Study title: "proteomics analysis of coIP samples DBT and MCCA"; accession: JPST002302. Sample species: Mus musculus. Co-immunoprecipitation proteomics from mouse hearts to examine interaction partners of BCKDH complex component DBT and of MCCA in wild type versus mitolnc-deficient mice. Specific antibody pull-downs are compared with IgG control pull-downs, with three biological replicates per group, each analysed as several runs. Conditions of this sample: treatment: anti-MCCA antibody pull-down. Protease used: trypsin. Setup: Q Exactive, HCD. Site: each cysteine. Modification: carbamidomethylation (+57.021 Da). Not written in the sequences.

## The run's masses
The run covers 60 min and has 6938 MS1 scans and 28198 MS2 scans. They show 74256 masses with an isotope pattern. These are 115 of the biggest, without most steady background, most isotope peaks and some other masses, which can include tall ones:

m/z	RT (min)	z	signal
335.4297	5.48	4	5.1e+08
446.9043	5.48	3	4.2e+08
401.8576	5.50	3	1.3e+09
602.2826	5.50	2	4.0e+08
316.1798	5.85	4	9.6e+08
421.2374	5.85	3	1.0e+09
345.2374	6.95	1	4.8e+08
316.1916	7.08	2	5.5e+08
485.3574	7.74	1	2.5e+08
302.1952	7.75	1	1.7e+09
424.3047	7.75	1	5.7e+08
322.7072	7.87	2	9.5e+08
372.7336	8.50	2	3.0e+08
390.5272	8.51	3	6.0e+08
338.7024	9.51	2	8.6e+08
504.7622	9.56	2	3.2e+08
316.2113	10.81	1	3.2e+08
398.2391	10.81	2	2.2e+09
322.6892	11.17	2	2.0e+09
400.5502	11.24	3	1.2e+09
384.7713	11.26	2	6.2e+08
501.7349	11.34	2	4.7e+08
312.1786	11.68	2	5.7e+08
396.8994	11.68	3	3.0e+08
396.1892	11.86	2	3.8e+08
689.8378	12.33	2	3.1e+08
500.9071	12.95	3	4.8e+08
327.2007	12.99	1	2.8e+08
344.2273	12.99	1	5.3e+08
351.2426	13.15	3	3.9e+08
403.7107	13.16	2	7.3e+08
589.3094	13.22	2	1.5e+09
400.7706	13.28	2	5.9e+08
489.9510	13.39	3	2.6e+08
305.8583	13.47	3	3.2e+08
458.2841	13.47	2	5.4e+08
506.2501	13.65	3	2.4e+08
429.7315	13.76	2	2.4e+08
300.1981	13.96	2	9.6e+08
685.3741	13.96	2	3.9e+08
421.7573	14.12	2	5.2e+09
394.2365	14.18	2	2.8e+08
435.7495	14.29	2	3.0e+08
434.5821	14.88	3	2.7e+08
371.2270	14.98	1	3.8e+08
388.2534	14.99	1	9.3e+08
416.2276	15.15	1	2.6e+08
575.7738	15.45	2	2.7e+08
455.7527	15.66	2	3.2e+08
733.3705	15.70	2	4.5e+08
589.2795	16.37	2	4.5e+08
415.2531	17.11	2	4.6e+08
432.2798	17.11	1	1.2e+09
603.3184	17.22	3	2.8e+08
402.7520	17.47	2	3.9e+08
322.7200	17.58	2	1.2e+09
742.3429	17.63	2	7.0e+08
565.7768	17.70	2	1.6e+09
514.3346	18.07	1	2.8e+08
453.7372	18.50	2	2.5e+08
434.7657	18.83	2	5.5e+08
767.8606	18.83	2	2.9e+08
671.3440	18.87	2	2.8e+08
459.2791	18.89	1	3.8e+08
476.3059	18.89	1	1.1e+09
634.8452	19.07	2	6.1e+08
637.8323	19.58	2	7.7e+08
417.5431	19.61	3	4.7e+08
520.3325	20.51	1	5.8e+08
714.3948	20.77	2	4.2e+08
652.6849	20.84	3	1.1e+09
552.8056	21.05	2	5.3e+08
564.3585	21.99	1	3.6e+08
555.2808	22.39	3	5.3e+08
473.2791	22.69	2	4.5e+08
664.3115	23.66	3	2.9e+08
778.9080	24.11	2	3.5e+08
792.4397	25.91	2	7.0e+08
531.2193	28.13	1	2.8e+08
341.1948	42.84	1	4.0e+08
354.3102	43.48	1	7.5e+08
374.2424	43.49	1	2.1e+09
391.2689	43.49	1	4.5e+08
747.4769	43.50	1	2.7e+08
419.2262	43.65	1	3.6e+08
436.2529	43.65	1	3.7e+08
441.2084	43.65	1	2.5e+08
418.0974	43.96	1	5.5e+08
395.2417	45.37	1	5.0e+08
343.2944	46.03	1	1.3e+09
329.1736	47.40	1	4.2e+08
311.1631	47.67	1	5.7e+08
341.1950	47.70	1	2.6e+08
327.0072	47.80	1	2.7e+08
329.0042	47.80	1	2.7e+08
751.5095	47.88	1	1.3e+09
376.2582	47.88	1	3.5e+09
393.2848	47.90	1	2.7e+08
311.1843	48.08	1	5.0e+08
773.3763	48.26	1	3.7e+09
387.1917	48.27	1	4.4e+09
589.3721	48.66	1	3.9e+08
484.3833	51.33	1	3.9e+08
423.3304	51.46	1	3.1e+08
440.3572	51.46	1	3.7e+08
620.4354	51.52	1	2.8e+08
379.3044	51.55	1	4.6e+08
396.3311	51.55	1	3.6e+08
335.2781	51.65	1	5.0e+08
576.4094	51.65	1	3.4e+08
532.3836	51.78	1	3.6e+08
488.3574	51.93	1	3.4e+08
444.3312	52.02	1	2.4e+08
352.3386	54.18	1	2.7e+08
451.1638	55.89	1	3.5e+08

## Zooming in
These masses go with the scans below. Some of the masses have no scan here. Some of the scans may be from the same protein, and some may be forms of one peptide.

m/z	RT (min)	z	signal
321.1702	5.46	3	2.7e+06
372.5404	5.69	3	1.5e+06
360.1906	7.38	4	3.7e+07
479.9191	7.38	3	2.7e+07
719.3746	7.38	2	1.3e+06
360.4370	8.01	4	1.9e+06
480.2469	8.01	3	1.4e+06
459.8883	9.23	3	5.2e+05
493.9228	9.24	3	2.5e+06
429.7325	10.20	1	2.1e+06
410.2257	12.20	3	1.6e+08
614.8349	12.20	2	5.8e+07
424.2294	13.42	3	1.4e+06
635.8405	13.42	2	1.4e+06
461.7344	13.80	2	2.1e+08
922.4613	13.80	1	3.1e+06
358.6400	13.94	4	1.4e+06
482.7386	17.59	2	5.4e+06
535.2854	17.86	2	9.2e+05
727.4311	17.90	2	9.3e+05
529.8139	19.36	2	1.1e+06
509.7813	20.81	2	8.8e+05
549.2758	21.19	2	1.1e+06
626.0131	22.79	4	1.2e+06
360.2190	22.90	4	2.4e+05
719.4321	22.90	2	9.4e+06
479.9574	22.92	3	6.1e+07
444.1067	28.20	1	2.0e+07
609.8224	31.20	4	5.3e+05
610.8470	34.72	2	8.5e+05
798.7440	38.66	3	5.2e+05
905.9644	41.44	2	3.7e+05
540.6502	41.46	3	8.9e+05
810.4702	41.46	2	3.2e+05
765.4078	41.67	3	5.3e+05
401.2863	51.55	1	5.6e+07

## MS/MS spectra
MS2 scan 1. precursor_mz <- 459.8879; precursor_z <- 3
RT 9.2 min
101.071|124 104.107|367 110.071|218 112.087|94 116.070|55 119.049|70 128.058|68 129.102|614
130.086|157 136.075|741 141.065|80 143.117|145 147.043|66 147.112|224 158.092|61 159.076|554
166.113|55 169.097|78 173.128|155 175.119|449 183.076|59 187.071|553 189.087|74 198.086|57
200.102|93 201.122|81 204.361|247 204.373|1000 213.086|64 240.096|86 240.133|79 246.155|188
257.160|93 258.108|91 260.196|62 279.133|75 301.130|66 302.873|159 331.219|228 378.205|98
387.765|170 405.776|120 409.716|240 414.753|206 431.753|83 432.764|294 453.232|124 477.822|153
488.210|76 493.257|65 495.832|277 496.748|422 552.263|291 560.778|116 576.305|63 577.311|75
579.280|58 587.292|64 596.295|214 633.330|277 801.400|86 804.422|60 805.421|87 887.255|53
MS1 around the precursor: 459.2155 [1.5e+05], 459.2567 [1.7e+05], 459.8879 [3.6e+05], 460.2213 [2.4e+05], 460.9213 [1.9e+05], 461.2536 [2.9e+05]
Candidate: DAAQSSPAFGDRR
Conf.: near certain
Source protein: Delta-aminolevulinic acid dehydratase (Alad, P10518)
Peak assignments: 101.071 is immonium Q | 112.087 is immonium R-NH3 | 158.092 is y1-NH3 | 159.076 is a2 | 166.113 is y2++ | 175.119 is y1 | 187.071 is b2 | 240.096 is b3-H2O | 258.108 is b3 | 331.219 is y2 | 409.716 is y7++ | 453.232 is y8++ | 488.210 is internal PAFGD | 496.748 is y9++ | 552.263 is y10-NH3++ | 560.778 is y10++ | 587.292 is y11-H2O++ | 596.295 is y11++ | 801.400 is y7-NH3

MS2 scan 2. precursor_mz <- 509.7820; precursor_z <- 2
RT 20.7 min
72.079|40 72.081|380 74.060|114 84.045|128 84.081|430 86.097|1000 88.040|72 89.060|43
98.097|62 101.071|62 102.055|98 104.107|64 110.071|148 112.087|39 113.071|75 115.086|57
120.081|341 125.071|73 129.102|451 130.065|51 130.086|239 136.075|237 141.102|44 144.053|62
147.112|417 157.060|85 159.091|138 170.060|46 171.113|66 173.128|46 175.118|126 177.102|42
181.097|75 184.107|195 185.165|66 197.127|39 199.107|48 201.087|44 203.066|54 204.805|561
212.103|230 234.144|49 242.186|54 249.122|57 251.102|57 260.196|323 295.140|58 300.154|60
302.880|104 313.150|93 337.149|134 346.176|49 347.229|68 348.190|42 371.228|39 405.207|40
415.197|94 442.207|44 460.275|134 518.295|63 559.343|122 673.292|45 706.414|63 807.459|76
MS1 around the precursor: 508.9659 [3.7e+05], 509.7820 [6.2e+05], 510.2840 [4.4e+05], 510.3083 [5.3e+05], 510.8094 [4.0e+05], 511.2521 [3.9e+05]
Candidate: (+26)-ANTFVAELK
Conf.: very likely
Source protein: Malate dehydrogenase, mitochondrial (Mdh2, P08249)
Peak assignments: 72.081 is immonium V | 74.060 is immonium T | 84.045 is immonium E-H2O | 84.081 is immonium K-NH3 | 86.097 is immonium L/I | 102.055 is immonium E | 120.081 is immonium F | 129.102 is y1-H2O | 130.086 is y1-NH3 | 147.112 is y1 | 171.113 is internal VA | 184.107 is a2 | 201.087 is internal AE | 212.103 is b2 | 242.186 is y2-H2O | 249.122 is internal TF | 260.196 is y2 | 295.140 is b3-H2O | 300.154 is internal VAE | 313.150 is b3 | 348.190 is internal TFV | 371.228 is y3-H2O | 442.207 is b4-H2O | 460.275 is y4 | 559.343 is y5 | 706.414 is y6 | 807.459 is y7

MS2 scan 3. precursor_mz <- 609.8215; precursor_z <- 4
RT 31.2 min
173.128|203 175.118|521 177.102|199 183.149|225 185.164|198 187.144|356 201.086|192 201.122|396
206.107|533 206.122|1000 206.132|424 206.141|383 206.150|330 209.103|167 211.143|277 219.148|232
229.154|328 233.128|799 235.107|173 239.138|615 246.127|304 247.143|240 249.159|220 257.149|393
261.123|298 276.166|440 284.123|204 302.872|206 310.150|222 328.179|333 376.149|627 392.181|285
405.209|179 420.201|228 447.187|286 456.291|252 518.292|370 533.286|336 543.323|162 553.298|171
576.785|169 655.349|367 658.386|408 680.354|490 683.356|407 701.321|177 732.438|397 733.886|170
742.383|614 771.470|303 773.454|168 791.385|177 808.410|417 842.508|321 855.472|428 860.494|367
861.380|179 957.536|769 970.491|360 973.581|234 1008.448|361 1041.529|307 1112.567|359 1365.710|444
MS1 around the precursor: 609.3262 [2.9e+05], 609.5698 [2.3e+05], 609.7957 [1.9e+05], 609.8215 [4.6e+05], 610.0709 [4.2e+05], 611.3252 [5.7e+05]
Candidate: (carb)-LTLYDIAHTPGVAADLSHIETR
Conf.: likely
Source protein: Malate dehydrogenase, mitochondrial (Mdh2, P08249), if the peptide is right
Peak assignments: 175.118 is y1 | 276.166 is y2 | 310.150 is internal AHT | 328.179 is y5++ | 392.181 is internal LYD | 405.209 is y3 | 518.292 is y4 | 655.349 is y5 | 683.356 is y13++ | 733.886 is b14++ | 742.383 is y6 | 855.472 is y7 | 970.491 is b8 | 1041.529 is y9 | 1112.567 is y10 | 1365.710 is y13

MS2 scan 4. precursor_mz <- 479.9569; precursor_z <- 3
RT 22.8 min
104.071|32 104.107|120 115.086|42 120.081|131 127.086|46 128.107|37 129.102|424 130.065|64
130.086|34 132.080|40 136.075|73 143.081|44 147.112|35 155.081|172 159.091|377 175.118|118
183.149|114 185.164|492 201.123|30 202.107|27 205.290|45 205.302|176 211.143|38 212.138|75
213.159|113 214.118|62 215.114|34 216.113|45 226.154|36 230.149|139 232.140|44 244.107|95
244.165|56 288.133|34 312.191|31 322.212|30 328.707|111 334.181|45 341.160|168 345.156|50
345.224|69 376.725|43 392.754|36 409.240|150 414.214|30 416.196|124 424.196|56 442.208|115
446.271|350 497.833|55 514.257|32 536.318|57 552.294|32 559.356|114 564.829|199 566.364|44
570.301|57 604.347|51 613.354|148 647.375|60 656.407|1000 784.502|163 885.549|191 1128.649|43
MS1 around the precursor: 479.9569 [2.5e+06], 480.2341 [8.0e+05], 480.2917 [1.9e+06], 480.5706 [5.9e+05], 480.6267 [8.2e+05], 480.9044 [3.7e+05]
Candidate: LVPGWTKPITIGR
Conf.: near certain
Source protein: Isocitrate dehydrogenase [NADP], mitochondrial (Idh2, P54071)
Peak assignments: 127.086 is internal PG-CO | 155.081 is internal PG | 159.091 is immonium W | 175.118 is y1 | 183.149 is internal PI-CO | 185.164 is a2 | 211.143 is internal PI | 212.138 is internal TK-H2O | 213.159 is b2 | 215.114 is y2-NH3 | 216.113 is internal GW-CO | 226.154 is internal KP | 230.149 is internal TK | 232.140 is y2 | 244.107 is internal GW | 288.133 is internal WT | 312.191 is internal PIT | 328.707 is y6++ | 341.160 is internal PGW | 345.156 is internal GWT | 345.224 is y3 | 392.754 is y7++ | 409.240 is y11+++ | 442.208 is internal PGWT | 446.271 is y4 | 536.318 is y9++ | 559.356 is y5 | 564.829 is y10++ | 570.301 is internal PGWTK | 604.347 is y11-H2O++ | 613.354 is y11++ | 656.407 is y6 | 784.502 is y7 | 885.549 is y8 | 1128.649 is y10

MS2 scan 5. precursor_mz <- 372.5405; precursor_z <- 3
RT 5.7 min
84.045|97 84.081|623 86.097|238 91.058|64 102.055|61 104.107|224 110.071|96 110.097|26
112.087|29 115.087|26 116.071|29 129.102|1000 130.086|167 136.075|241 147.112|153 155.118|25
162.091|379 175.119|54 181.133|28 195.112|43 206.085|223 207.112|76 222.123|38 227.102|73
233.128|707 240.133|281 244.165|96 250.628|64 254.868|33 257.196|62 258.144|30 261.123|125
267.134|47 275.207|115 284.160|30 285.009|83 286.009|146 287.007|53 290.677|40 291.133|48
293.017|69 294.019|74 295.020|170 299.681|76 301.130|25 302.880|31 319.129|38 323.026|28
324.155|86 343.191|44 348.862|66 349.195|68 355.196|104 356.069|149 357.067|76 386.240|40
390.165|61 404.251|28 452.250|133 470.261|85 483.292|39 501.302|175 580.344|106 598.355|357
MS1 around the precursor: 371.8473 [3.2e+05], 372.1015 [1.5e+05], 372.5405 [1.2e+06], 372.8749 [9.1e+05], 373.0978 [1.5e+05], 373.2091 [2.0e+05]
Candidate: (+26)-AYEKPPEKK
Conf.: very likely
Source protein: Interleukin enhancer-binding factor 2 (Ilf2, Q9CXY6)
Peak assignments: 84.045 is immonium E-H2O | 84.081 is immonium K-NH3 | 102.055 is immonium E | 129.102 is y1-H2O | 130.086 is y1-NH3 | 136.075 is immonium Y | 147.112 is y1 | 233.128 is a2 | 250.628 is b4-H2O++ | 257.196 is y2-H2O | 261.123 is b2 | 275.207 is y2 | 290.677 is y5-H2O++ | 299.681 is y5++ | 324.155 is internal PPE | 355.196 is internal EKP | 386.240 is y3-H2O | 390.165 is b3 | 404.251 is y3 | 452.250 is internal EKPP | 483.292 is y4-H2O | 501.302 is y4 | 580.344 is y5-H2O | 598.355 is y5

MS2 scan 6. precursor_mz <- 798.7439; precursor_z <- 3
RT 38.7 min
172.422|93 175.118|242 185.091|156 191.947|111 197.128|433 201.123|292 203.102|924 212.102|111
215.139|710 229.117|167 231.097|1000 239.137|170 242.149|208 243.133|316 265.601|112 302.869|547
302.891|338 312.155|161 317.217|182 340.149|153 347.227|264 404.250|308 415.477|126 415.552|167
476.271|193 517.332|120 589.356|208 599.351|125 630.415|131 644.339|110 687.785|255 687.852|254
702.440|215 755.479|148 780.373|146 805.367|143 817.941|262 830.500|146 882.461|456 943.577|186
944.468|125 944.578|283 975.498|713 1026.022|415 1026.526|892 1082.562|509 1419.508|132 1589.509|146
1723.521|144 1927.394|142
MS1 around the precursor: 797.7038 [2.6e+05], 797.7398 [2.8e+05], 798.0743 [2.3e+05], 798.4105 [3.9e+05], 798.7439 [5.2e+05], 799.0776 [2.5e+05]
Candidate: TELTWEEERDFGASLLLSGLK
Conf.: very likely
Source protein: Small ribosomal subunit protein mS27 (Mrps27, Q8BK72)
Peak assignments: 203.102 is a2 | 231.097 is b2 | 317.217 is y3 | 404.250 is y4 | 517.332 is y5 | 630.415 is y6 | 817.941 is y15++ | 882.461 is y16++ | 975.498 is y17++ | 1026.022 is y18++ | 1026.526 is y18++ 13C | 1082.562 is y19++

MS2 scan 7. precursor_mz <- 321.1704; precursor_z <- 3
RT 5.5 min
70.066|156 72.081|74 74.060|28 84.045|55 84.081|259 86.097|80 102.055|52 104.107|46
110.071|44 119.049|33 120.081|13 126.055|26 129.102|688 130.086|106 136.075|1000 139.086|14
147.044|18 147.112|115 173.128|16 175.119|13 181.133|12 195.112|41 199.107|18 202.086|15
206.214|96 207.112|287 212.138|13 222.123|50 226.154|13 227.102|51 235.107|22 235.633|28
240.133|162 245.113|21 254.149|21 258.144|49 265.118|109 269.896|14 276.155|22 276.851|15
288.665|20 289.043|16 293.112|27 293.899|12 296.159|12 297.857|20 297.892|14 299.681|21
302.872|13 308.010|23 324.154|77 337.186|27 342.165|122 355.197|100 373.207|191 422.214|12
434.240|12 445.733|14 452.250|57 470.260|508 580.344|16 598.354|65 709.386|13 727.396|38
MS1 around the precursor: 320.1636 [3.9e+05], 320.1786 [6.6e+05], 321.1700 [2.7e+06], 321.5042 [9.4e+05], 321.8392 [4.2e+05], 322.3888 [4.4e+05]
Candidate: AYEKPPEK
Conf.: near certain
Source protein: Interleukin enhancer-binding factor 2 (Ilf2, Q9CXY6)
Peak assignments: 70.066 is immonium P | 74.060 is y1++ | 84.045 is immonium E-H2O | 84.081 is immonium K-NH3 | 102.055 is immonium E | 129.102 is y1-H2O | 130.086 is y1-NH3 | 136.075 is immonium Y | 147.112 is y1 | 195.112 is internal PP | 199.107 is internal PE-CO | 207.112 is a2 | 226.154 is internal KP | 227.102 is internal PE | 235.107 is b2 | 235.633 is y4++ | 258.144 is y2-H2O | 265.118 is internal YE-CO | 276.155 is y2 | 293.112 is internal YE | 299.681 is y5++ | 324.154 is internal PPE | 355.197 is y3-H2O | 373.207 is y3 | 445.733 is y7++ | 452.250 is y4-H2O | 470.260 is y4 | 580.344 is y5-H2O | 598.354 is y5 | 709.386 is y6-H2O | 727.396 is y6

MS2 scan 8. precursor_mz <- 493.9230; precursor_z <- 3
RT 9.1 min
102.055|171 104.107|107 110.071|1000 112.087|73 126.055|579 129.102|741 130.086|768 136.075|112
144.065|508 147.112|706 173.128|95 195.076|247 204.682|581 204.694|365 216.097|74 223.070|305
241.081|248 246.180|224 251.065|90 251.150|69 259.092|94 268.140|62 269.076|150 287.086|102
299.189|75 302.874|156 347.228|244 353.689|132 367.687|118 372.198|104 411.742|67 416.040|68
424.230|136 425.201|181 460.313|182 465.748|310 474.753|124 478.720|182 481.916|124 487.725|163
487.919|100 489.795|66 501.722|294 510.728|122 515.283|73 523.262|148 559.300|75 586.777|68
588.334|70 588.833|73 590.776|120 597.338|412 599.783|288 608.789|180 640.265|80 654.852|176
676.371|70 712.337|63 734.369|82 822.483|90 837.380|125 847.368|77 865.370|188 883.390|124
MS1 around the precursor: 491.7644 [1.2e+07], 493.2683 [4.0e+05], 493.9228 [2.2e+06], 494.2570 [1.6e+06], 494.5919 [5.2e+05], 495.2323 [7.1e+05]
Candidate: (ac)-EDSQRPGAHLTVK
Conf.: likely
Source protein: Heterogeneous nuclear ribonucleoprotein A1 (Hnrnpa1, P49312), if the peptide is right
Peak assignments: 102.055 is immonium E | 110.071 is immonium H | 112.087 is immonium R-NH3 | 129.102 is y1-H2O | 130.086 is y1-NH3 | 144.065 is a1 | 147.112 is y1 | 216.097 is internal SQ | 246.180 is y2 | 251.150 is internal HL | 259.092 is a2 | 269.076 is b2-H2O | 287.086 is b2 | 299.189 is y5++ | 347.228 is y3 | 372.198 is internal SQR | 411.742 is y8++ | 460.313 is y4 | 487.919 is p-H2O+++ | 489.795 is y9++ | 501.722 is b9-H2O++ | 510.728 is b9++ | 588.334 is y11-H2O++ | 588.833 is y11-NH3++ | 597.338 is y11++ | 608.789 is b11-H2O++ | 640.265 is b5-H2O | 654.852 is y12++ | 822.483 is y8 | 865.370 is b8-H2O | 883.390 is b8

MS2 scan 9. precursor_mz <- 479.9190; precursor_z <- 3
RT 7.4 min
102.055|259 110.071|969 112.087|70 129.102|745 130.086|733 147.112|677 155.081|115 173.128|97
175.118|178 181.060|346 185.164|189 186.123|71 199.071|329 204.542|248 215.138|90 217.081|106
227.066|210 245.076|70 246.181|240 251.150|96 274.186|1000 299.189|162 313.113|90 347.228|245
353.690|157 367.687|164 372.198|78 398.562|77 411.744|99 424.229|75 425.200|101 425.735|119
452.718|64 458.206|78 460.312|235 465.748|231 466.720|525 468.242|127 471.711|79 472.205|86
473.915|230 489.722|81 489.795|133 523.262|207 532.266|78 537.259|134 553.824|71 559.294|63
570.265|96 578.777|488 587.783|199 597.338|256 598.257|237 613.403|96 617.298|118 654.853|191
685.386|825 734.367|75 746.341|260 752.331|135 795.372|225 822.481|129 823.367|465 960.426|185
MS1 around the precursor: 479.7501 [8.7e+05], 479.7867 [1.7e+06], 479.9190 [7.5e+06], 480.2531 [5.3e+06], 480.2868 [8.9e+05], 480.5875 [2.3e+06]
Candidate: EDSQRPGAHLTVK
Conf.: near certain
Source protein: Heterogeneous nuclear ribonucleoprotein A1 (Hnrnpa1, P49312)
Peak assignments: 102.055 is a1 | 110.071 is immonium H | 112.087 is immonium R-NH3 | 129.102 is y1-H2O | 130.086 is y1-NH3 | 147.112 is y1 | 155.081 is internal PG | 215.138 is internal LT | 217.081 is a2 | 227.066 is b2-H2O | 245.076 is b2 | 246.181 is y2 | 251.150 is internal HL | 299.189 is y5++ | 347.228 is y3 | 372.198 is internal SQR | 398.562 is y11+++ | 411.744 is y8++ | 460.312 is y4 | 473.915 is p-H2O+++ | 489.722 is b9++ | 489.795 is y9++ | 537.259 is b10-H2O++ | 553.824 is y10++ | 587.783 is b11-H2O++ | 597.338 is y11++ | 598.257 is b5-H2O | 654.853 is y12++ | 752.331 is b7-H2O | 822.481 is y8 | 823.367 is b8-H2O | 960.426 is b9-H2O

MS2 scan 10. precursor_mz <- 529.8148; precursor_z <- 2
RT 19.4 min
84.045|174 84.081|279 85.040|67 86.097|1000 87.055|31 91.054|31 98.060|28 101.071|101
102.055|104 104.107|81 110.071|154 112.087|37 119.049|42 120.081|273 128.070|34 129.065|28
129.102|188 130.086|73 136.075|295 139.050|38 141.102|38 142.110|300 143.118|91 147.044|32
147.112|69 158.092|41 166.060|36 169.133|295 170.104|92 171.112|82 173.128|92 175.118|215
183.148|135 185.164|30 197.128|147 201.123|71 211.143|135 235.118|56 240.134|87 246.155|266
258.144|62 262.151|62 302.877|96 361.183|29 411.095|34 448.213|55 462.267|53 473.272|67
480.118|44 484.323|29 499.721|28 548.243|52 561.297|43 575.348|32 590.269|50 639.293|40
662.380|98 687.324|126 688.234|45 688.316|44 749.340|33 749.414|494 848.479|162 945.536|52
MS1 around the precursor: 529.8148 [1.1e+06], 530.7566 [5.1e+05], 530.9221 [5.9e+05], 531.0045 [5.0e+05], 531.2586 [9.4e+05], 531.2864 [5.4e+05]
Candidate: LPVSSLSISR
Conf.: near certain
Source protein: Small ribosomal subunit protein mS27 (Mrps27, Q8BK72)
Peak assignments: 86.097 is immonium L/I | 112.087 is immonium R-NH3 | 158.092 is y1-NH3 | 175.118 is y1 | 183.148 is a2 | 211.143 is b2 | 262.151 is y2 | 462.267 is y4 | 473.272 is y9++ | 575.348 is y5 | 662.380 is y6 | 749.414 is y7 | 848.479 is y8 | 945.536 is y9

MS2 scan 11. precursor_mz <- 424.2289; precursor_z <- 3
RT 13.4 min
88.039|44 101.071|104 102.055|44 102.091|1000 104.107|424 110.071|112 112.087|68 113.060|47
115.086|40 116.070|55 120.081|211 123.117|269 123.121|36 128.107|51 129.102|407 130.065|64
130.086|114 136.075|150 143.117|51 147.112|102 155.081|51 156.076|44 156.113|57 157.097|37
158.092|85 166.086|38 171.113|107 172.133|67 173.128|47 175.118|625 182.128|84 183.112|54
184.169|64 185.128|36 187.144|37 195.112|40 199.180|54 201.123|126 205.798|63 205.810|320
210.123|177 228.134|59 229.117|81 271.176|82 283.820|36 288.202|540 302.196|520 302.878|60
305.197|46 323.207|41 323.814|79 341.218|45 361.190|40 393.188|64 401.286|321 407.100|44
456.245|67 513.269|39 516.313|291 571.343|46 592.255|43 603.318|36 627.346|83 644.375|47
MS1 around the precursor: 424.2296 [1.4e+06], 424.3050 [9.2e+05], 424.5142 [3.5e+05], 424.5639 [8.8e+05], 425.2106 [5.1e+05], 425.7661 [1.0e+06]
Candidate: (ac)-GKLDGNQDLIR
Conf.: very likely
Source protein: Isocitrate dehydrogenase [NADP], mitochondrial (Idh2, P54071)
Peak assignments: 88.039 is immonium D | 101.071 is immonium Q | 112.087 is immonium R-NH3 | 158.092 is y1-NH3 | 171.113 is b3++ | 175.118 is y1 | 210.123 is b2-H2O | 228.134 is b2 | 271.176 is y2-NH3 | 288.202 is y2 | 323.207 is b3-H2O | 341.218 is b3 | 401.286 is y3 | 456.245 is b4 | 513.269 is b5 | 516.313 is y4 | 627.346 is y5-NH3 | 644.375 is y5

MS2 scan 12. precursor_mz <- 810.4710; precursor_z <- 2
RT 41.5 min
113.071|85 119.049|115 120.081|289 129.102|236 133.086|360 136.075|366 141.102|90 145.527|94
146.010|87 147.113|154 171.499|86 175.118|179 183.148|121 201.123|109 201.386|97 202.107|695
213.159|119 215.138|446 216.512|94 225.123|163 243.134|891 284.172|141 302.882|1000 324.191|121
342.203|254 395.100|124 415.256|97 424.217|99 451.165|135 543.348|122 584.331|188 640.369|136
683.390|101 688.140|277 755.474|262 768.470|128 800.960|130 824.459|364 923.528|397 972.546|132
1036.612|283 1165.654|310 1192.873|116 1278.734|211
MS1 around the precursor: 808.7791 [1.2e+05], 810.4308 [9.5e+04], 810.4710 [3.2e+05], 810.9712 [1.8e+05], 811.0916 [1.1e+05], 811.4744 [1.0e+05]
Candidate: EIVLELVAQVLEHK
Conf.: near certain
Source protein: Calsequestrin-2 (Casq2, O09161)
Peak assignments: 129.102 is y1-H2O | 147.113 is y1 | 215.138 is a2 | 225.123 is b2-H2O | 243.134 is b2 | 284.172 is y2 | 324.191 is b3-H2O | 342.203 is b3 | 584.331 is b5 | 824.459 is y7 | 923.528 is y8 | 1036.612 is y9 | 1165.654 is y10 | 1278.734 is y11

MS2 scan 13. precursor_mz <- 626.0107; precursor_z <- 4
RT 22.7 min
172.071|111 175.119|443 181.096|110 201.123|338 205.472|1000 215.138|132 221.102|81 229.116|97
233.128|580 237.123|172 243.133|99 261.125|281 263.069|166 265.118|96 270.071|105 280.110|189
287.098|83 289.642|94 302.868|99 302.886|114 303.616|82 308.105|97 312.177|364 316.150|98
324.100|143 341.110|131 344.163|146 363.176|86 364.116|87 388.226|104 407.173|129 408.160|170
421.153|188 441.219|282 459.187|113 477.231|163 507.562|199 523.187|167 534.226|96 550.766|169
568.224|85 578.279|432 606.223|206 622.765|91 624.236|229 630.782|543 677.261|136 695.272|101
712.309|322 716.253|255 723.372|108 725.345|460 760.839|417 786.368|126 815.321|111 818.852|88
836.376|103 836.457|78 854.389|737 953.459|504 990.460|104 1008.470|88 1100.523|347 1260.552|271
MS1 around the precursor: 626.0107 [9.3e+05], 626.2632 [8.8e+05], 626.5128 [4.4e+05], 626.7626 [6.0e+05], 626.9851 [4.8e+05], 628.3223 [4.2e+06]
Candidate: M(ox)IM(ox)DTAGNDPYCFVEFHEHR
Conf.: near certain
Source protein: Cytotoxic granule associated RNA binding protein TIA1 (Tia1, P52912)
Peak assignments: 172.071 is internal GN | 175.119 is y1 | 201.123 is internal VE-CO | 229.116 is internal VE | 233.128 is a2 | 261.125 is b2 | 263.069 is internal M(ox)D | 280.110 is internal CF-CO | 287.098 is internal GND | 289.642 is y4++ | 308.105 is internal CF | 312.177 is y2 | 324.100 is internal YC | 344.163 is b3-CH4SO | 363.176 is y5++ | 364.116 is internal M(ox)DT | 407.173 is internal CFV | 408.160 is b3 | 421.153 is internal PYC | 441.219 is y3 | 459.187 is b4-CH4SO | 477.231 is y7++ | 507.562 is y11+++ | 523.187 is b4 | 550.766 is y8++ | 568.224 is internal PYCF | 578.279 is y4 | 606.223 is b5-H2O | 624.236 is b5 | 630.782 is y9++ | 677.261 is b6-H2O | 695.272 is b6 | 712.309 is y10++ | 725.345 is y5 | 760.839 is y11++ | 836.376 is y6-H2O | 854.389 is y6 | 953.459 is y7 | 1100.523 is y8 | 1260.552 is y9

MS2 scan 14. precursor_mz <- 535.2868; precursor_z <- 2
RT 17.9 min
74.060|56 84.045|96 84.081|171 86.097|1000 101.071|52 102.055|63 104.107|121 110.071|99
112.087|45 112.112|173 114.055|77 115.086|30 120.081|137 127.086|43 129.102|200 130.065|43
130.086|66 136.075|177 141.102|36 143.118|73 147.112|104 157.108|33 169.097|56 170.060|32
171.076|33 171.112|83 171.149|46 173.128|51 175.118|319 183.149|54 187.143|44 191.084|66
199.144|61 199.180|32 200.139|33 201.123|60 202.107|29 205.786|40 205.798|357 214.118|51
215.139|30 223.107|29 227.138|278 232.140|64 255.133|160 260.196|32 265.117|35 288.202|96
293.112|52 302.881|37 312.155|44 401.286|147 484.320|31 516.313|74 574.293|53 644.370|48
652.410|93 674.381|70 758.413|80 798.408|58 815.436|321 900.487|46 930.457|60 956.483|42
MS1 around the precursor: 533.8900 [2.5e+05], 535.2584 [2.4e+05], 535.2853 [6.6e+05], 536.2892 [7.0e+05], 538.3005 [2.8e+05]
Against scan 11, the neutral mass is about 201.11 Da lighter. The peaks in common include scan 11's y1, y2, y3, y4 and y5. Moved by the same mass: that scan's b4 to 255.133 (b2 here), b5 to 312.155 (b3 here).
Candidate: (+26)-LDGNQDLIR
Conf.: very likely
Source protein: Isocitrate dehydrogenase [NADP], mitochondrial (Idh2, P54071)
Peak assignments: 84.045 is immonium Q-NH3 | 86.097 is immonium L/I | 101.071 is immonium Q | 112.087 is immonium R-NH3 | 112.112 is a1 | 157.108 is y1-H2O | 175.118 is y1 | 227.138 is a2 | 255.133 is b2 | 288.202 is y2 | 312.155 is b3 | 401.286 is y3 | 516.313 is y4 | 644.370 is y5 | 758.413 is y6 | 798.408 is y7-NH3 | 815.436 is y7 | 930.457 is y8

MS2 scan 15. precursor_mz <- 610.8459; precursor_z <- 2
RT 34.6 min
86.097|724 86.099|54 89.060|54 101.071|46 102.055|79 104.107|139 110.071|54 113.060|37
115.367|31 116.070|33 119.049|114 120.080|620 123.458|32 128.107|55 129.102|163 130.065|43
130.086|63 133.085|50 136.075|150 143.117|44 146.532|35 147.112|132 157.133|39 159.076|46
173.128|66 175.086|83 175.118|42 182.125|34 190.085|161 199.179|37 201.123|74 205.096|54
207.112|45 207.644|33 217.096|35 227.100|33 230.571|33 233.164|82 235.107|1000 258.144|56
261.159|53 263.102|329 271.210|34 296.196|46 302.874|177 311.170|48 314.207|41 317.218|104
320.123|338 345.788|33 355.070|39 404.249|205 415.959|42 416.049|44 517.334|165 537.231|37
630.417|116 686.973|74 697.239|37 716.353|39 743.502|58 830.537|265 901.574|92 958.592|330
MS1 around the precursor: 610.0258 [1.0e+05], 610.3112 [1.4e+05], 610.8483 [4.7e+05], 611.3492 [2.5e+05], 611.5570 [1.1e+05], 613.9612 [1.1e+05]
Against scan 6, the neutral mass is about 1173.53 Da lighter. Recurring here: scan 6's y3, y4, y5 and y6.
Candidate: DFGASLLLSGLK
Conf.: near certain
Source protein: Small ribosomal subunit protein mS27 (Mrps27, Q8BK72)
Peak assignments: 86.097 is immonium L/I | 120.080 is immonium F | 129.102 is y1-H2O | 130.086 is y1-NH3 | 147.112 is y1 | 159.076 is internal AS | 173.128 is internal SL-CO | 201.123 is internal SL | 205.096 is internal FG | 235.107 is a2 | 258.144 is internal LSG | 263.102 is b2 | 296.196 is internal SLL-H2O | 314.207 is internal SLL | 317.218 is y3 | 320.123 is b3 | 404.249 is y4 | 517.334 is y5 | 630.417 is y6 | 743.502 is y7 | 830.537 is y8 | 901.574 is y9 | 958.592 is y10

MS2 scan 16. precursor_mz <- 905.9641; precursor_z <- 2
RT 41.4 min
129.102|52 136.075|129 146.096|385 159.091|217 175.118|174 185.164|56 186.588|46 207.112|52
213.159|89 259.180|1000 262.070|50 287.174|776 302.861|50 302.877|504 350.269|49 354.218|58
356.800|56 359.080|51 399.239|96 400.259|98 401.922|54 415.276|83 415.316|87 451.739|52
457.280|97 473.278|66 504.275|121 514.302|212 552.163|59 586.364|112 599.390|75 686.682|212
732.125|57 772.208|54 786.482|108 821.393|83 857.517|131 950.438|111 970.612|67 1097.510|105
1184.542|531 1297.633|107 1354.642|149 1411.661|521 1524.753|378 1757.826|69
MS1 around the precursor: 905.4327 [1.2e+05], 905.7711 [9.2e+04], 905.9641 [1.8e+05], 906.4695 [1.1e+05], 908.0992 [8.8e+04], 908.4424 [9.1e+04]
Candidate: (+26)-LFIGGLSFETTDESLR
Conf.: likely
Source protein: Heterogeneous nuclear ribonucleoprotein A1 (Hnrnpa1, P49312), if the peptide is right
Peak assignments: 175.118 is y1 | 259.180 is a2 | 287.174 is b2 | 400.259 is b3 | 457.280 is b4 | 504.275 is y4 | 514.302 is b5 | 821.393 is y7 | 950.438 is y8 | 1097.510 is y9 | 1184.542 is y10 | 1297.633 is y11 | 1354.642 is y12 | 1411.661 is y13 | 1524.753 is y14

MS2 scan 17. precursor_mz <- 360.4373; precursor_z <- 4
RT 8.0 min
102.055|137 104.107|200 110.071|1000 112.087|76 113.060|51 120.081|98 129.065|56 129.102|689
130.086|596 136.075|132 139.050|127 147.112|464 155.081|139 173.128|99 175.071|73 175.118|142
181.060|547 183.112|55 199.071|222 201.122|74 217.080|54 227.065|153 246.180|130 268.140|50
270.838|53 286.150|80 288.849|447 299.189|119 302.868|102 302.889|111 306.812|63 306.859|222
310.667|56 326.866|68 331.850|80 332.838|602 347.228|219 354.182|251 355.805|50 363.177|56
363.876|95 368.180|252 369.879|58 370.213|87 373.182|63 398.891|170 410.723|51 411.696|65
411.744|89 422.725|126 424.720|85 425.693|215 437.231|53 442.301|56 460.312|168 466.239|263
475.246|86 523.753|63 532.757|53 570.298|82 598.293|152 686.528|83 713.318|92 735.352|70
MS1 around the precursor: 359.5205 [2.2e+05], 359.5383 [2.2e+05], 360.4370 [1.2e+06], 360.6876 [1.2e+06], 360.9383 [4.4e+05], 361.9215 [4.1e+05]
Relative to scan 9, the neutral mass is about 0.98 Da heavier. The peaks in common include that scan's y1, y2, y3, y4, y5++ and y8++. Moved by the same mass, divided by the ion's charge: scan 9's y11+++ to 398.891.
Candidate: EDSQ(deam)RPGAHLTVK
Conf.: very likely
Source protein: Heterogeneous nuclear ribonucleoprotein A1 (Hnrnpa1, P49312)
Peak assignments: 102.055 is a1 | 110.071 is immonium H | 112.087 is immonium R-NH3 | 129.102 is y1-H2O | 130.086 is y1-NH3 | 147.112 is y1 | 217.080 is a2 | 227.065 is b2-H2O | 246.180 is y2 | 299.189 is y5++ | 326.866 is y9+++ | 347.228 is y3 | 363.177 is internal PGAH | 369.879 is y10+++ | 373.182 is internal SQ(deam)R | 398.891 is y11+++ | 411.744 is y8++ | 437.231 is y12+++ | 442.301 is y4-H2O | 460.312 is y4

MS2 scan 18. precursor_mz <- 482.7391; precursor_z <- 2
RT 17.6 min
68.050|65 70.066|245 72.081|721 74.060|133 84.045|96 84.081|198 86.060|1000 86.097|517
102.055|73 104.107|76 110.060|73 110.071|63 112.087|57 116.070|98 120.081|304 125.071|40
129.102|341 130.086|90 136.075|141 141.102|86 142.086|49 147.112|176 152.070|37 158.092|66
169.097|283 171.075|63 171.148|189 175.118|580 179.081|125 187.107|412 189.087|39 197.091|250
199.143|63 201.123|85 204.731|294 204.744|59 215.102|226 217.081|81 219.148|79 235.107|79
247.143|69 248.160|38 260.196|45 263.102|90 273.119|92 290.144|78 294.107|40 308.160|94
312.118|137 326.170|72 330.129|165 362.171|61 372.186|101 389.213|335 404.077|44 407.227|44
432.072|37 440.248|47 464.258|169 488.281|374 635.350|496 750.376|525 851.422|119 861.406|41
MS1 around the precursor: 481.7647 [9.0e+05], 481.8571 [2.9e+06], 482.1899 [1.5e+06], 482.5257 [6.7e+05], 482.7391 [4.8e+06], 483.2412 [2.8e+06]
Candidate: (ac)-ATDFVVDR
Conf.: very likely
Source protein: Isocitrate dehydrogenase [NADP], mitochondrial (Idh2, P54071)
Peak assignments: 72.081 is immonium V | 74.060 is immonium T | 86.060 is a1 | 112.087 is immonium R-NH3 | 120.081 is immonium F | 158.092 is y1-NH3 | 171.148 is internal VV-CO | 175.118 is y1 | 187.107 is a2 | 189.087 is internal TD-CO | 197.091 is b2-H2O | 199.143 is internal VV | 215.102 is b2 | 217.081 is internal TD | 219.148 is internal FV-CO | 235.107 is internal DF-CO | 247.143 is internal FV | 263.102 is internal DF | 273.119 is y2-NH3 | 290.144 is y2 | 312.118 is b3-H2O | 330.129 is b3 | 362.171 is internal DFV | 372.186 is y3-NH3 | 389.213 is y3 | 488.281 is y4 | 635.350 is y5 | 750.376 is y6 | 851.422 is y7

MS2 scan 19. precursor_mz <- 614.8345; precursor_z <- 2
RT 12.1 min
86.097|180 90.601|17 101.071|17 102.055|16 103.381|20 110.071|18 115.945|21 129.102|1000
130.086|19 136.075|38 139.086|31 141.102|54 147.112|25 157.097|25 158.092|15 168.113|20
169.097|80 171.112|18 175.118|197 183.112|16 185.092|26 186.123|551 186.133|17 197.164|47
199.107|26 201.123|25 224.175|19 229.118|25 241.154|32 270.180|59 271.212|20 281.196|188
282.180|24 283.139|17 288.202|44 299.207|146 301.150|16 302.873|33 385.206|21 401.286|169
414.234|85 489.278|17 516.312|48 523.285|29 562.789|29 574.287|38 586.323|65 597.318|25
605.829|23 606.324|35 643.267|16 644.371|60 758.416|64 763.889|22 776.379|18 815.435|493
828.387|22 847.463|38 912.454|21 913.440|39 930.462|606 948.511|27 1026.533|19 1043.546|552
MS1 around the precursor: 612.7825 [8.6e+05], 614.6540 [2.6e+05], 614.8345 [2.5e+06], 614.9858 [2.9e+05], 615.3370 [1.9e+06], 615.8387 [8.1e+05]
Compared with scan 11, the neutral mass is about 42.01 Da lighter. Recurring here: scan 11's y1, y2, y3, y4 and y5. Moved by the same mass: scan 11's b2 to 186.123, b3 to 299.207, b4 to 414.234.
Candidate: GKLDGNQDLIR
Conf.: near certain
Source protein: Isocitrate dehydrogenase [NADP], mitochondrial (Idh2, P54071)
Peak assignments: 86.097 is immonium L/I | 101.071 is immonium Q | 158.092 is y1-NH3 | 168.113 is b2-H2O | 169.097 is b2-NH3 | 175.118 is y1 | 186.123 is b2 | 201.123 is internal LD-CO | 229.118 is internal LD | 271.212 is a3 | 281.196 is b3-H2O | 282.180 is b3-NH3 | 288.202 is y2 | 299.207 is b3 | 401.286 is y3 | 414.234 is b4 | 516.312 is y4 | 586.323 is y10++ | 605.829 is p-H2O++ | 606.324 is p-NH3++ | 644.371 is y5 | 758.416 is y6 | 815.435 is y7 | 828.387 is b8 | 912.454 is y8-H2O | 913.440 is y8-NH3 | 930.462 is y8 | 1043.546 is y9

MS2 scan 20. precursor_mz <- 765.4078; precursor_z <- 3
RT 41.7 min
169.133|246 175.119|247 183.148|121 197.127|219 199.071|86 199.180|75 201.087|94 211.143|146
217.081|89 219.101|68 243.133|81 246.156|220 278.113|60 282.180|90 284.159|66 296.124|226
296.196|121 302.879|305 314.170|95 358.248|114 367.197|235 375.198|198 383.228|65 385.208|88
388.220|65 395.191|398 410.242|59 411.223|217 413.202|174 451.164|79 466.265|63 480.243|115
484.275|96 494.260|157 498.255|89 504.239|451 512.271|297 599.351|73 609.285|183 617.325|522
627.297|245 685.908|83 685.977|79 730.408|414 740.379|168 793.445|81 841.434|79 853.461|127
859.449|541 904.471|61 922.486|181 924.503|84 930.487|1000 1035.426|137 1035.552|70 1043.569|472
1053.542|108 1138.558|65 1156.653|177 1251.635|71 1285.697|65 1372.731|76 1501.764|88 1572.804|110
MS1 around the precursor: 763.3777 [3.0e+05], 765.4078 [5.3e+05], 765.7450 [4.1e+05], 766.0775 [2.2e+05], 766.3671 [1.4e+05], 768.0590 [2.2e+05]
Candidate: ESPVVPLAESELLAEILEEAR
Conf.: near certain
Source protein: Trans-1,2-dihydrobenzene-1,2-diol dehydrogenase (Dhdh, Q9DBB8)
Peak assignments: 169.133 is internal PV-CO | 175.119 is y1 | 183.148 is internal PL-CO | 197.127 is internal PV | 199.071 is b2-H2O | 201.087 is internal AE | 211.143 is internal PL | 217.081 is b2 | 243.133 is internal EL | 246.156 is y2 | 282.180 is internal PLA | 284.159 is internal SPV | 296.124 is b3-H2O | 296.196 is internal PVV | 314.170 is internal LAE | 375.198 is y3 | 383.228 is internal SPVV | 385.208 is a4 | 395.191 is b4-H2O | 411.223 is internal PLAE | 413.202 is b4 | 484.275 is a5 | 494.260 is b5-H2O | 498.255 is internal PLAES | 504.239 is y4 | 512.271 is b5 | 617.325 is y5 | 627.297 is internal PLAESE | 730.408 is y6 | 793.445 is b8 | 841.434 is y7-H2O | 859.449 is y7 | 904.471 is b9-H2O | 922.486 is b9 | 930.487 is y8 | 1043.569 is y9 | 1138.558 is b11 | 1156.653 is y10 | 1251.635 is b12 | 1285.697 is y11 | 1372.731 is y12 | 1501.764 is y13 | 1572.804 is y14

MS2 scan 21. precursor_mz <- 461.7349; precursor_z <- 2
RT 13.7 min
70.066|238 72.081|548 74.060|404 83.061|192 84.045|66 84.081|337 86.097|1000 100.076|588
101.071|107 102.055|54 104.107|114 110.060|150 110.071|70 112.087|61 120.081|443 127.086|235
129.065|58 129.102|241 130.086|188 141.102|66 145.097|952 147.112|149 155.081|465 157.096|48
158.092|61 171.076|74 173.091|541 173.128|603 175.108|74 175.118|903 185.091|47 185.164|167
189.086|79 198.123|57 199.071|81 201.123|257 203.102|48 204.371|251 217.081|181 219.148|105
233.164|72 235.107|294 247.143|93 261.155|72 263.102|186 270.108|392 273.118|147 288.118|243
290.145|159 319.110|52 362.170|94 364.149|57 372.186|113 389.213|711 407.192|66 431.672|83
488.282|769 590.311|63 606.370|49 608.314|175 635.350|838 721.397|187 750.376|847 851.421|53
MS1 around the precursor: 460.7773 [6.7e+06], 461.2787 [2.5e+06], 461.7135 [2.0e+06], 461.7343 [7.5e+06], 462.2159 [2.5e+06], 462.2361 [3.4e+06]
Against scan 18, this peptide measures about 42.01 Da lighter. The peaks in common include scan 18's y1, y2, y3, y4, y5, y6 and y7. Shifted by that mass: that scan's b2 to 173.091, b3 to 288.118.
Candidate: ATDFVVDR
Conf.: near certain
Source protein: Isocitrate dehydrogenase [NADP], mitochondrial (Idh2, P54071)
Peak assignments: 72.081 is immonium V | 74.060 is immonium T | 112.087 is immonium R-NH3 | 120.081 is immonium F | 145.097 is a2 | 155.081 is b2-H2O | 158.092 is y1-NH3 | 173.091 is b2 | 175.118 is y1 | 189.086 is internal TD-CO | 199.071 is internal TD-H2O | 217.081 is internal TD | 219.148 is internal FV-CO | 235.107 is internal DF-CO | 247.143 is internal FV | 263.102 is internal DF | 270.108 is b3-H2O | 273.118 is y2-NH3 | 288.118 is b3 | 290.145 is y2 | 362.170 is internal DFV | 364.149 is internal TDF | 372.186 is y3-NH3 | 389.213 is y3 | 488.282 is y4 | 635.350 is y5 | 750.376 is y6 | 851.421 is y7

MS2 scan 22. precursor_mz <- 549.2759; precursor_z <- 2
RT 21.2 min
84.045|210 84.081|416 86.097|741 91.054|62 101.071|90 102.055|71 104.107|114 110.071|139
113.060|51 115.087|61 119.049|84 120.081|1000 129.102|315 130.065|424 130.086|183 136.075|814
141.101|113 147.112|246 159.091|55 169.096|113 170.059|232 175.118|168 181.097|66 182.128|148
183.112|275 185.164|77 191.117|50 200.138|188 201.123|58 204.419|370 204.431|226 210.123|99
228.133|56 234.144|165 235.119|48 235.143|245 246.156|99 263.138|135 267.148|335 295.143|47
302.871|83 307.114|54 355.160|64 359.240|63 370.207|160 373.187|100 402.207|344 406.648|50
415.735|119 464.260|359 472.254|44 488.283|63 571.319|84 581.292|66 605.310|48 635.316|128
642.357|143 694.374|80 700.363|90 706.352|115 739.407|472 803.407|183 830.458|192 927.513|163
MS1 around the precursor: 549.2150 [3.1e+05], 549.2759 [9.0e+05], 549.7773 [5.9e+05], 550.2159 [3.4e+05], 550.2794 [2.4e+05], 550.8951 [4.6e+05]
Candidate: FFPAM(ox)EALR
Conf.: near certain
Source protein: Trans-1,2-dihydrobenzene-1,2-diol dehydrogenase (Dhdh, Q9DBB8)
Peak assignments: 84.045 is immonium E-H2O | 86.097 is immonium L/I | 102.055 is immonium E | 120.081 is immonium F | 175.118 is y1 | 267.148 is a2 | 295.143 is b2 | 359.240 is y3 | 370.207 is y7-CH4SO++ | 402.207 is y7++ | 488.283 is y4 | 571.319 is y5-CH4SO | 635.316 is y5 | 642.357 is y6-CH4SO | 706.352 is y6 | 739.407 is y7-CH4SO | 803.407 is y7

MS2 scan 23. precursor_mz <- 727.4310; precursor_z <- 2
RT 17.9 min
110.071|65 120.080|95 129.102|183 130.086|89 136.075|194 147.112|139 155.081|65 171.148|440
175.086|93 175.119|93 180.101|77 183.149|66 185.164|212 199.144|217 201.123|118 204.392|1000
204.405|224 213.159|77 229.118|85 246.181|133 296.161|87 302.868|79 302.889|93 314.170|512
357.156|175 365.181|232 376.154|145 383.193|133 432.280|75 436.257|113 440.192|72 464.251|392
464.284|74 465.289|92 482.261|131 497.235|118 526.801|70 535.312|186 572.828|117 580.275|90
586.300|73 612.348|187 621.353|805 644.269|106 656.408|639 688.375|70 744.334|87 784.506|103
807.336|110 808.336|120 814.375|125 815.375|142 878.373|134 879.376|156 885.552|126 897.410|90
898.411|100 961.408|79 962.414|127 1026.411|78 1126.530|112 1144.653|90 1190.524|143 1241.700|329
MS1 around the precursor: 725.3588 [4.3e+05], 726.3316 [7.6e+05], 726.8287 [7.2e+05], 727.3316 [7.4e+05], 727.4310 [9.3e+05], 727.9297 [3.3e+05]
Compared with scan 4, this peptide measures about 16.00 Da heavier. Shared peaks include scan 4's b2, y1, y6, y7 and y8. Shifted by that mass, divided by the ion's charge: that scan's y10 to 1144.653, y10++ to 572.828, y11++ to 621.353.
Candidate: LVPGW(ox)TKPITIGR
Conf.: likely
Source protein: Isocitrate dehydrogenase [NADP], mitochondrial (Idh2, P54071), if the peptide is right
Peak assignments: 175.119 is y1 | 185.164 is a2 | 213.159 is b2 | 357.156 is internal PGW(ox) | 535.312 is y9-H2O++ | 572.828 is y10++ | 586.300 is internal PGW(ox)TK | 612.348 is y11-H2O++ | 621.353 is y11++ | 656.408 is y6 | 784.506 is y7 | 885.552 is y8 | 1144.653 is y10 | 1241.700 is y11

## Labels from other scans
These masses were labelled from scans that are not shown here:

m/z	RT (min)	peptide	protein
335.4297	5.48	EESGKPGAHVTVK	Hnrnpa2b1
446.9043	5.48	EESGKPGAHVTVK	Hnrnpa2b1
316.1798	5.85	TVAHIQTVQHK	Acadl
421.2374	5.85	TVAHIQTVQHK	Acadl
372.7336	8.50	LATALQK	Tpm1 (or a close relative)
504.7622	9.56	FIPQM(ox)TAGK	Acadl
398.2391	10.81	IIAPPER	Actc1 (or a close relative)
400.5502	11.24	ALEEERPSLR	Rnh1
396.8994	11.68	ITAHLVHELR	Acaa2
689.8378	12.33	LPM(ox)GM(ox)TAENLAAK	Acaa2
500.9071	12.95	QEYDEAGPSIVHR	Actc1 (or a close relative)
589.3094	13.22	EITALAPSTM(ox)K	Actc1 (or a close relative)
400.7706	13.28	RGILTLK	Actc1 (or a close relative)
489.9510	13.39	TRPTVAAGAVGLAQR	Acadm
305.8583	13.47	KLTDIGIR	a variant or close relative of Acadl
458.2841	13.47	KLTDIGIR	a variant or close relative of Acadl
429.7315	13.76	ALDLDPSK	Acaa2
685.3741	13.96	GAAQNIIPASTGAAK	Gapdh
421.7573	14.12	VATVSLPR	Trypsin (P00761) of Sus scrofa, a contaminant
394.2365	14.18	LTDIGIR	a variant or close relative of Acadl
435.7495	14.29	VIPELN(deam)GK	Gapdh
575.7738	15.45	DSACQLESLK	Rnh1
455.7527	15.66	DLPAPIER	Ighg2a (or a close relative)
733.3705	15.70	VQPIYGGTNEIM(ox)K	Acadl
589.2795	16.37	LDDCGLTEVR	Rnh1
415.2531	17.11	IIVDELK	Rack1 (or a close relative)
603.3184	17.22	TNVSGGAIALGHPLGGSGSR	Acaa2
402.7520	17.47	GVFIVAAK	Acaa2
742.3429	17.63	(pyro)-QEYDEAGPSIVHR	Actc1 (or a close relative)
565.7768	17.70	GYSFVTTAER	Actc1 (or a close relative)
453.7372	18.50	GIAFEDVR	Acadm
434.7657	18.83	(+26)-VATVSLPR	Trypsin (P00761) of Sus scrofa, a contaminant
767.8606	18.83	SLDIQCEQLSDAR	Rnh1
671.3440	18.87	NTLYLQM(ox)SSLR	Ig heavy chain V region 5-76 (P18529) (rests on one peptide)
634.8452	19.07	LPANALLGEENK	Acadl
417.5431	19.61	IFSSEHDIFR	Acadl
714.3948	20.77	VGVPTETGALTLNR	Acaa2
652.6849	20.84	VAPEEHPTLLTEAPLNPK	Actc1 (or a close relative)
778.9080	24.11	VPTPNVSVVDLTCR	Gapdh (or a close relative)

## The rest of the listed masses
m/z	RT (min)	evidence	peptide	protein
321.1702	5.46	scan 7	AYEKPPEK	Ilf2
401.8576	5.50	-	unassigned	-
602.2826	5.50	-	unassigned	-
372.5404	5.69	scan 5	(+26)-AYEKPPEKK	Ilf2
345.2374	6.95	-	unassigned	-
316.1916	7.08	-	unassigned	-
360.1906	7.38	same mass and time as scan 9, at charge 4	EDSQRPGAHLTVK	Hnrnpa1
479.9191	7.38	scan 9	EDSQRPGAHLTVK	Hnrnpa1
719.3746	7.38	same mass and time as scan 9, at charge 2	EDSQRPGAHLTVK	Hnrnpa1
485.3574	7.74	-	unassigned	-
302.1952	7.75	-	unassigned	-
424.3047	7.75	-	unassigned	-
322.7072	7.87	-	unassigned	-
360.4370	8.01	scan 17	EDSQ(deam)RPGAHLTVK	Hnrnpa1
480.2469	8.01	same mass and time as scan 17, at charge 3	EDSQ(deam)RPGAHLTVK	Hnrnpa1
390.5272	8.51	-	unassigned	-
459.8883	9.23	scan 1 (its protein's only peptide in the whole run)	DAAQSSPAFGDRR	Alad (rests on one peptide)
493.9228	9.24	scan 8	(ac)-EDSQRPGAHLTVK (uncertain)	Hnrnpa1, if the peptide is right
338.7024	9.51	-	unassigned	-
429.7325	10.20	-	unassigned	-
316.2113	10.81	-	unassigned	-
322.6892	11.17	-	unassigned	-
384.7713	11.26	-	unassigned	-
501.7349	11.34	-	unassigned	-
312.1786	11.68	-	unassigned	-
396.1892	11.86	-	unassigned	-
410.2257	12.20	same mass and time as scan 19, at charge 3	GKLDGNQDLIR	Idh2
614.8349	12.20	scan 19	GKLDGNQDLIR	Idh2
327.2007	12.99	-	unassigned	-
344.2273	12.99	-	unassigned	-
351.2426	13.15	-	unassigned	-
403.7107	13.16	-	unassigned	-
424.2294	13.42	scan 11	(ac)-GKLDGNQDLIR	Idh2
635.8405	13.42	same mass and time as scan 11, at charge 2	(ac)-GKLDGNQDLIR	Idh2
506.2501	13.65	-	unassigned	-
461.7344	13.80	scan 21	ATDFVVDR	Idh2
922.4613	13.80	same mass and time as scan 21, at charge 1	ATDFVVDR	Idh2
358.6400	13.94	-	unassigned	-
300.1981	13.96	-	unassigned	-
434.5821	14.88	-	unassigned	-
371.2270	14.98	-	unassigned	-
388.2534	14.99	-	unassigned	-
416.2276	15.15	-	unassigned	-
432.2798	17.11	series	probably a PEG-type polymer or detergent, in a series with steps of C2H4O	-
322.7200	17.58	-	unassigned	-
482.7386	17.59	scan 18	(ac)-ATDFVVDR	Idh2
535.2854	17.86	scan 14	(+26)-LDGNQDLIR	Idh2
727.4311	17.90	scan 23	LVPGW(ox)TKPITIGR (uncertain)	Idh2, if the peptide is right
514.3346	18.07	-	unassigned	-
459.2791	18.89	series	probably a PEG-type polymer or detergent, in a series with steps of C2H4O	-
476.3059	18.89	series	probably a PEG-type polymer or detergent, in a series with steps of C2H4O	-
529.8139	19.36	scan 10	LPVSSLSISR	Mrps27
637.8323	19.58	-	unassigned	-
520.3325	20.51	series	probably a PEG-type polymer or detergent, in a series with steps of C2H4O	-
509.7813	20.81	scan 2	(+26)-ANTFVAELK	Mdh2
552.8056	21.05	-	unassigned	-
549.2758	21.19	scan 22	FFPAM(ox)EALR	Dhdh
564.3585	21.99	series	probably a PEG-type polymer or detergent, in a series with steps of C2H4O	-
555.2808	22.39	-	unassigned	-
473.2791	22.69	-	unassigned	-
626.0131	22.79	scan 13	M(ox)IM(ox)DTAGNDPYCFVEFHEHR	Tia1
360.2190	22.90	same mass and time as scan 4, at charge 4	LVPGWTKPITIGR	Idh2
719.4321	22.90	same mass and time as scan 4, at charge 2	LVPGWTKPITIGR	Idh2
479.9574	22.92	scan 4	LVPGWTKPITIGR	Idh2
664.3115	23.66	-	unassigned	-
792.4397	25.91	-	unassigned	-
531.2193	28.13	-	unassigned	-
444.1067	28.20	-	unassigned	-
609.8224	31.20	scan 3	(carb)-LTLYDIAHTPGVAADLSHIETR (uncertain)	Mdh2, if the peptide is right
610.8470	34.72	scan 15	DFGASLLLSGLK	Mrps27
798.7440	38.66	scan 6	TELTWEEERDFGASLLLSGLK	Mrps27
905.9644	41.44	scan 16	(+26)-LFIGGLSFETTDESLR (uncertain)	Hnrnpa1, if the peptide is right
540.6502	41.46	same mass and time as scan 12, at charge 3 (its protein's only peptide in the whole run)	EIVLELVAQVLEHK	Casq2 (rests on one peptide)
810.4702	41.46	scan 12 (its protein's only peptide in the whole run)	EIVLELVAQVLEHK	Casq2 (rests on one peptide)
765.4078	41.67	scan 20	ESPVVPLAESELLAEILEEAR	Dhdh
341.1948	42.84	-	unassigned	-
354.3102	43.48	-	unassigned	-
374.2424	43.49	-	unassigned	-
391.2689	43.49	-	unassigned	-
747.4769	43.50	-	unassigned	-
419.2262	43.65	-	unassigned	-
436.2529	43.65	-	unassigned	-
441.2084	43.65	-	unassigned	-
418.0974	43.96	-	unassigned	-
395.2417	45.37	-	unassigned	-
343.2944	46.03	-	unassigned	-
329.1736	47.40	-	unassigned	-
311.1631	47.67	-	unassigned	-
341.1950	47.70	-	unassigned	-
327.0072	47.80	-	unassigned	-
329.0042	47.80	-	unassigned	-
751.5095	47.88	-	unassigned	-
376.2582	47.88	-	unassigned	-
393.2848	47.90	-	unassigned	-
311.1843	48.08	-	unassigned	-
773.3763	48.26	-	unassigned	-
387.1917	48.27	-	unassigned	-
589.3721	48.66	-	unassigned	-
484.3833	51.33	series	probably a PEG-type polymer or detergent, in a series with steps of C2H4O	-
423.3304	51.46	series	probably a PEG-type polymer or detergent, in a series with steps of C2H4O	-
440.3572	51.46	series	probably a PEG-type polymer or detergent, in a series with steps of C2H4O	-
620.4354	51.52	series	probably a PEG-type polymer or detergent, in a series with steps of C2H4O	-
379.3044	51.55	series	probably a PEG-type polymer or detergent, in a series with steps of C2H4O	-
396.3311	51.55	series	probably a PEG-type polymer or detergent, in a series with steps of C2H4O	-
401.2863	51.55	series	probably a PEG-type polymer or detergent, in a series with steps of C2H4O	-
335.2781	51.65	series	probably a PEG-type polymer or detergent, in a series with steps of C2H4O	-
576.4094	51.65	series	probably a PEG-type polymer or detergent, in a series with steps of C2H4O	-
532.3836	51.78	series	probably a PEG-type polymer or detergent, in a series with steps of C2H4O	-
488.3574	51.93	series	probably a PEG-type polymer or detergent, in a series with steps of C2H4O	-
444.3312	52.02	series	probably a PEG-type polymer or detergent, in a series with steps of C2H4O	-
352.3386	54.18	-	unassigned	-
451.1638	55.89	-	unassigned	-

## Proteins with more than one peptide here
- Scans 4, 11, 14, 18, 19 and 21: 4 peptides of Isocitrate dehydrogenase [NADP], mitochondrial (Idh2, P54071). These scans cover residues 160-172, 181-188 and 383-393 of its 452 residues. Scan 23 may belong here too.
- Scans 5 and 7: 2 peptides of Interleukin enhancer-binding factor 2 (Ilf2, Q9CXY6). These scans cover residues 357-365 of its 390 residues.
- Scans 6, 10 and 15: 3 peptides of Small ribosomal subunit protein mS27 (Mrps27, Q8BK72). These scans cover residues 65-74 and 194-214 of its 415 residues.
- Scans 20 and 22: 2 peptides of Trans-1,2-dihydrobenzene-1,2-diol dehydrogenase (Dhdh, Q9DBB8). These scans cover residues 128-136 and 301-321 of its 333 residues.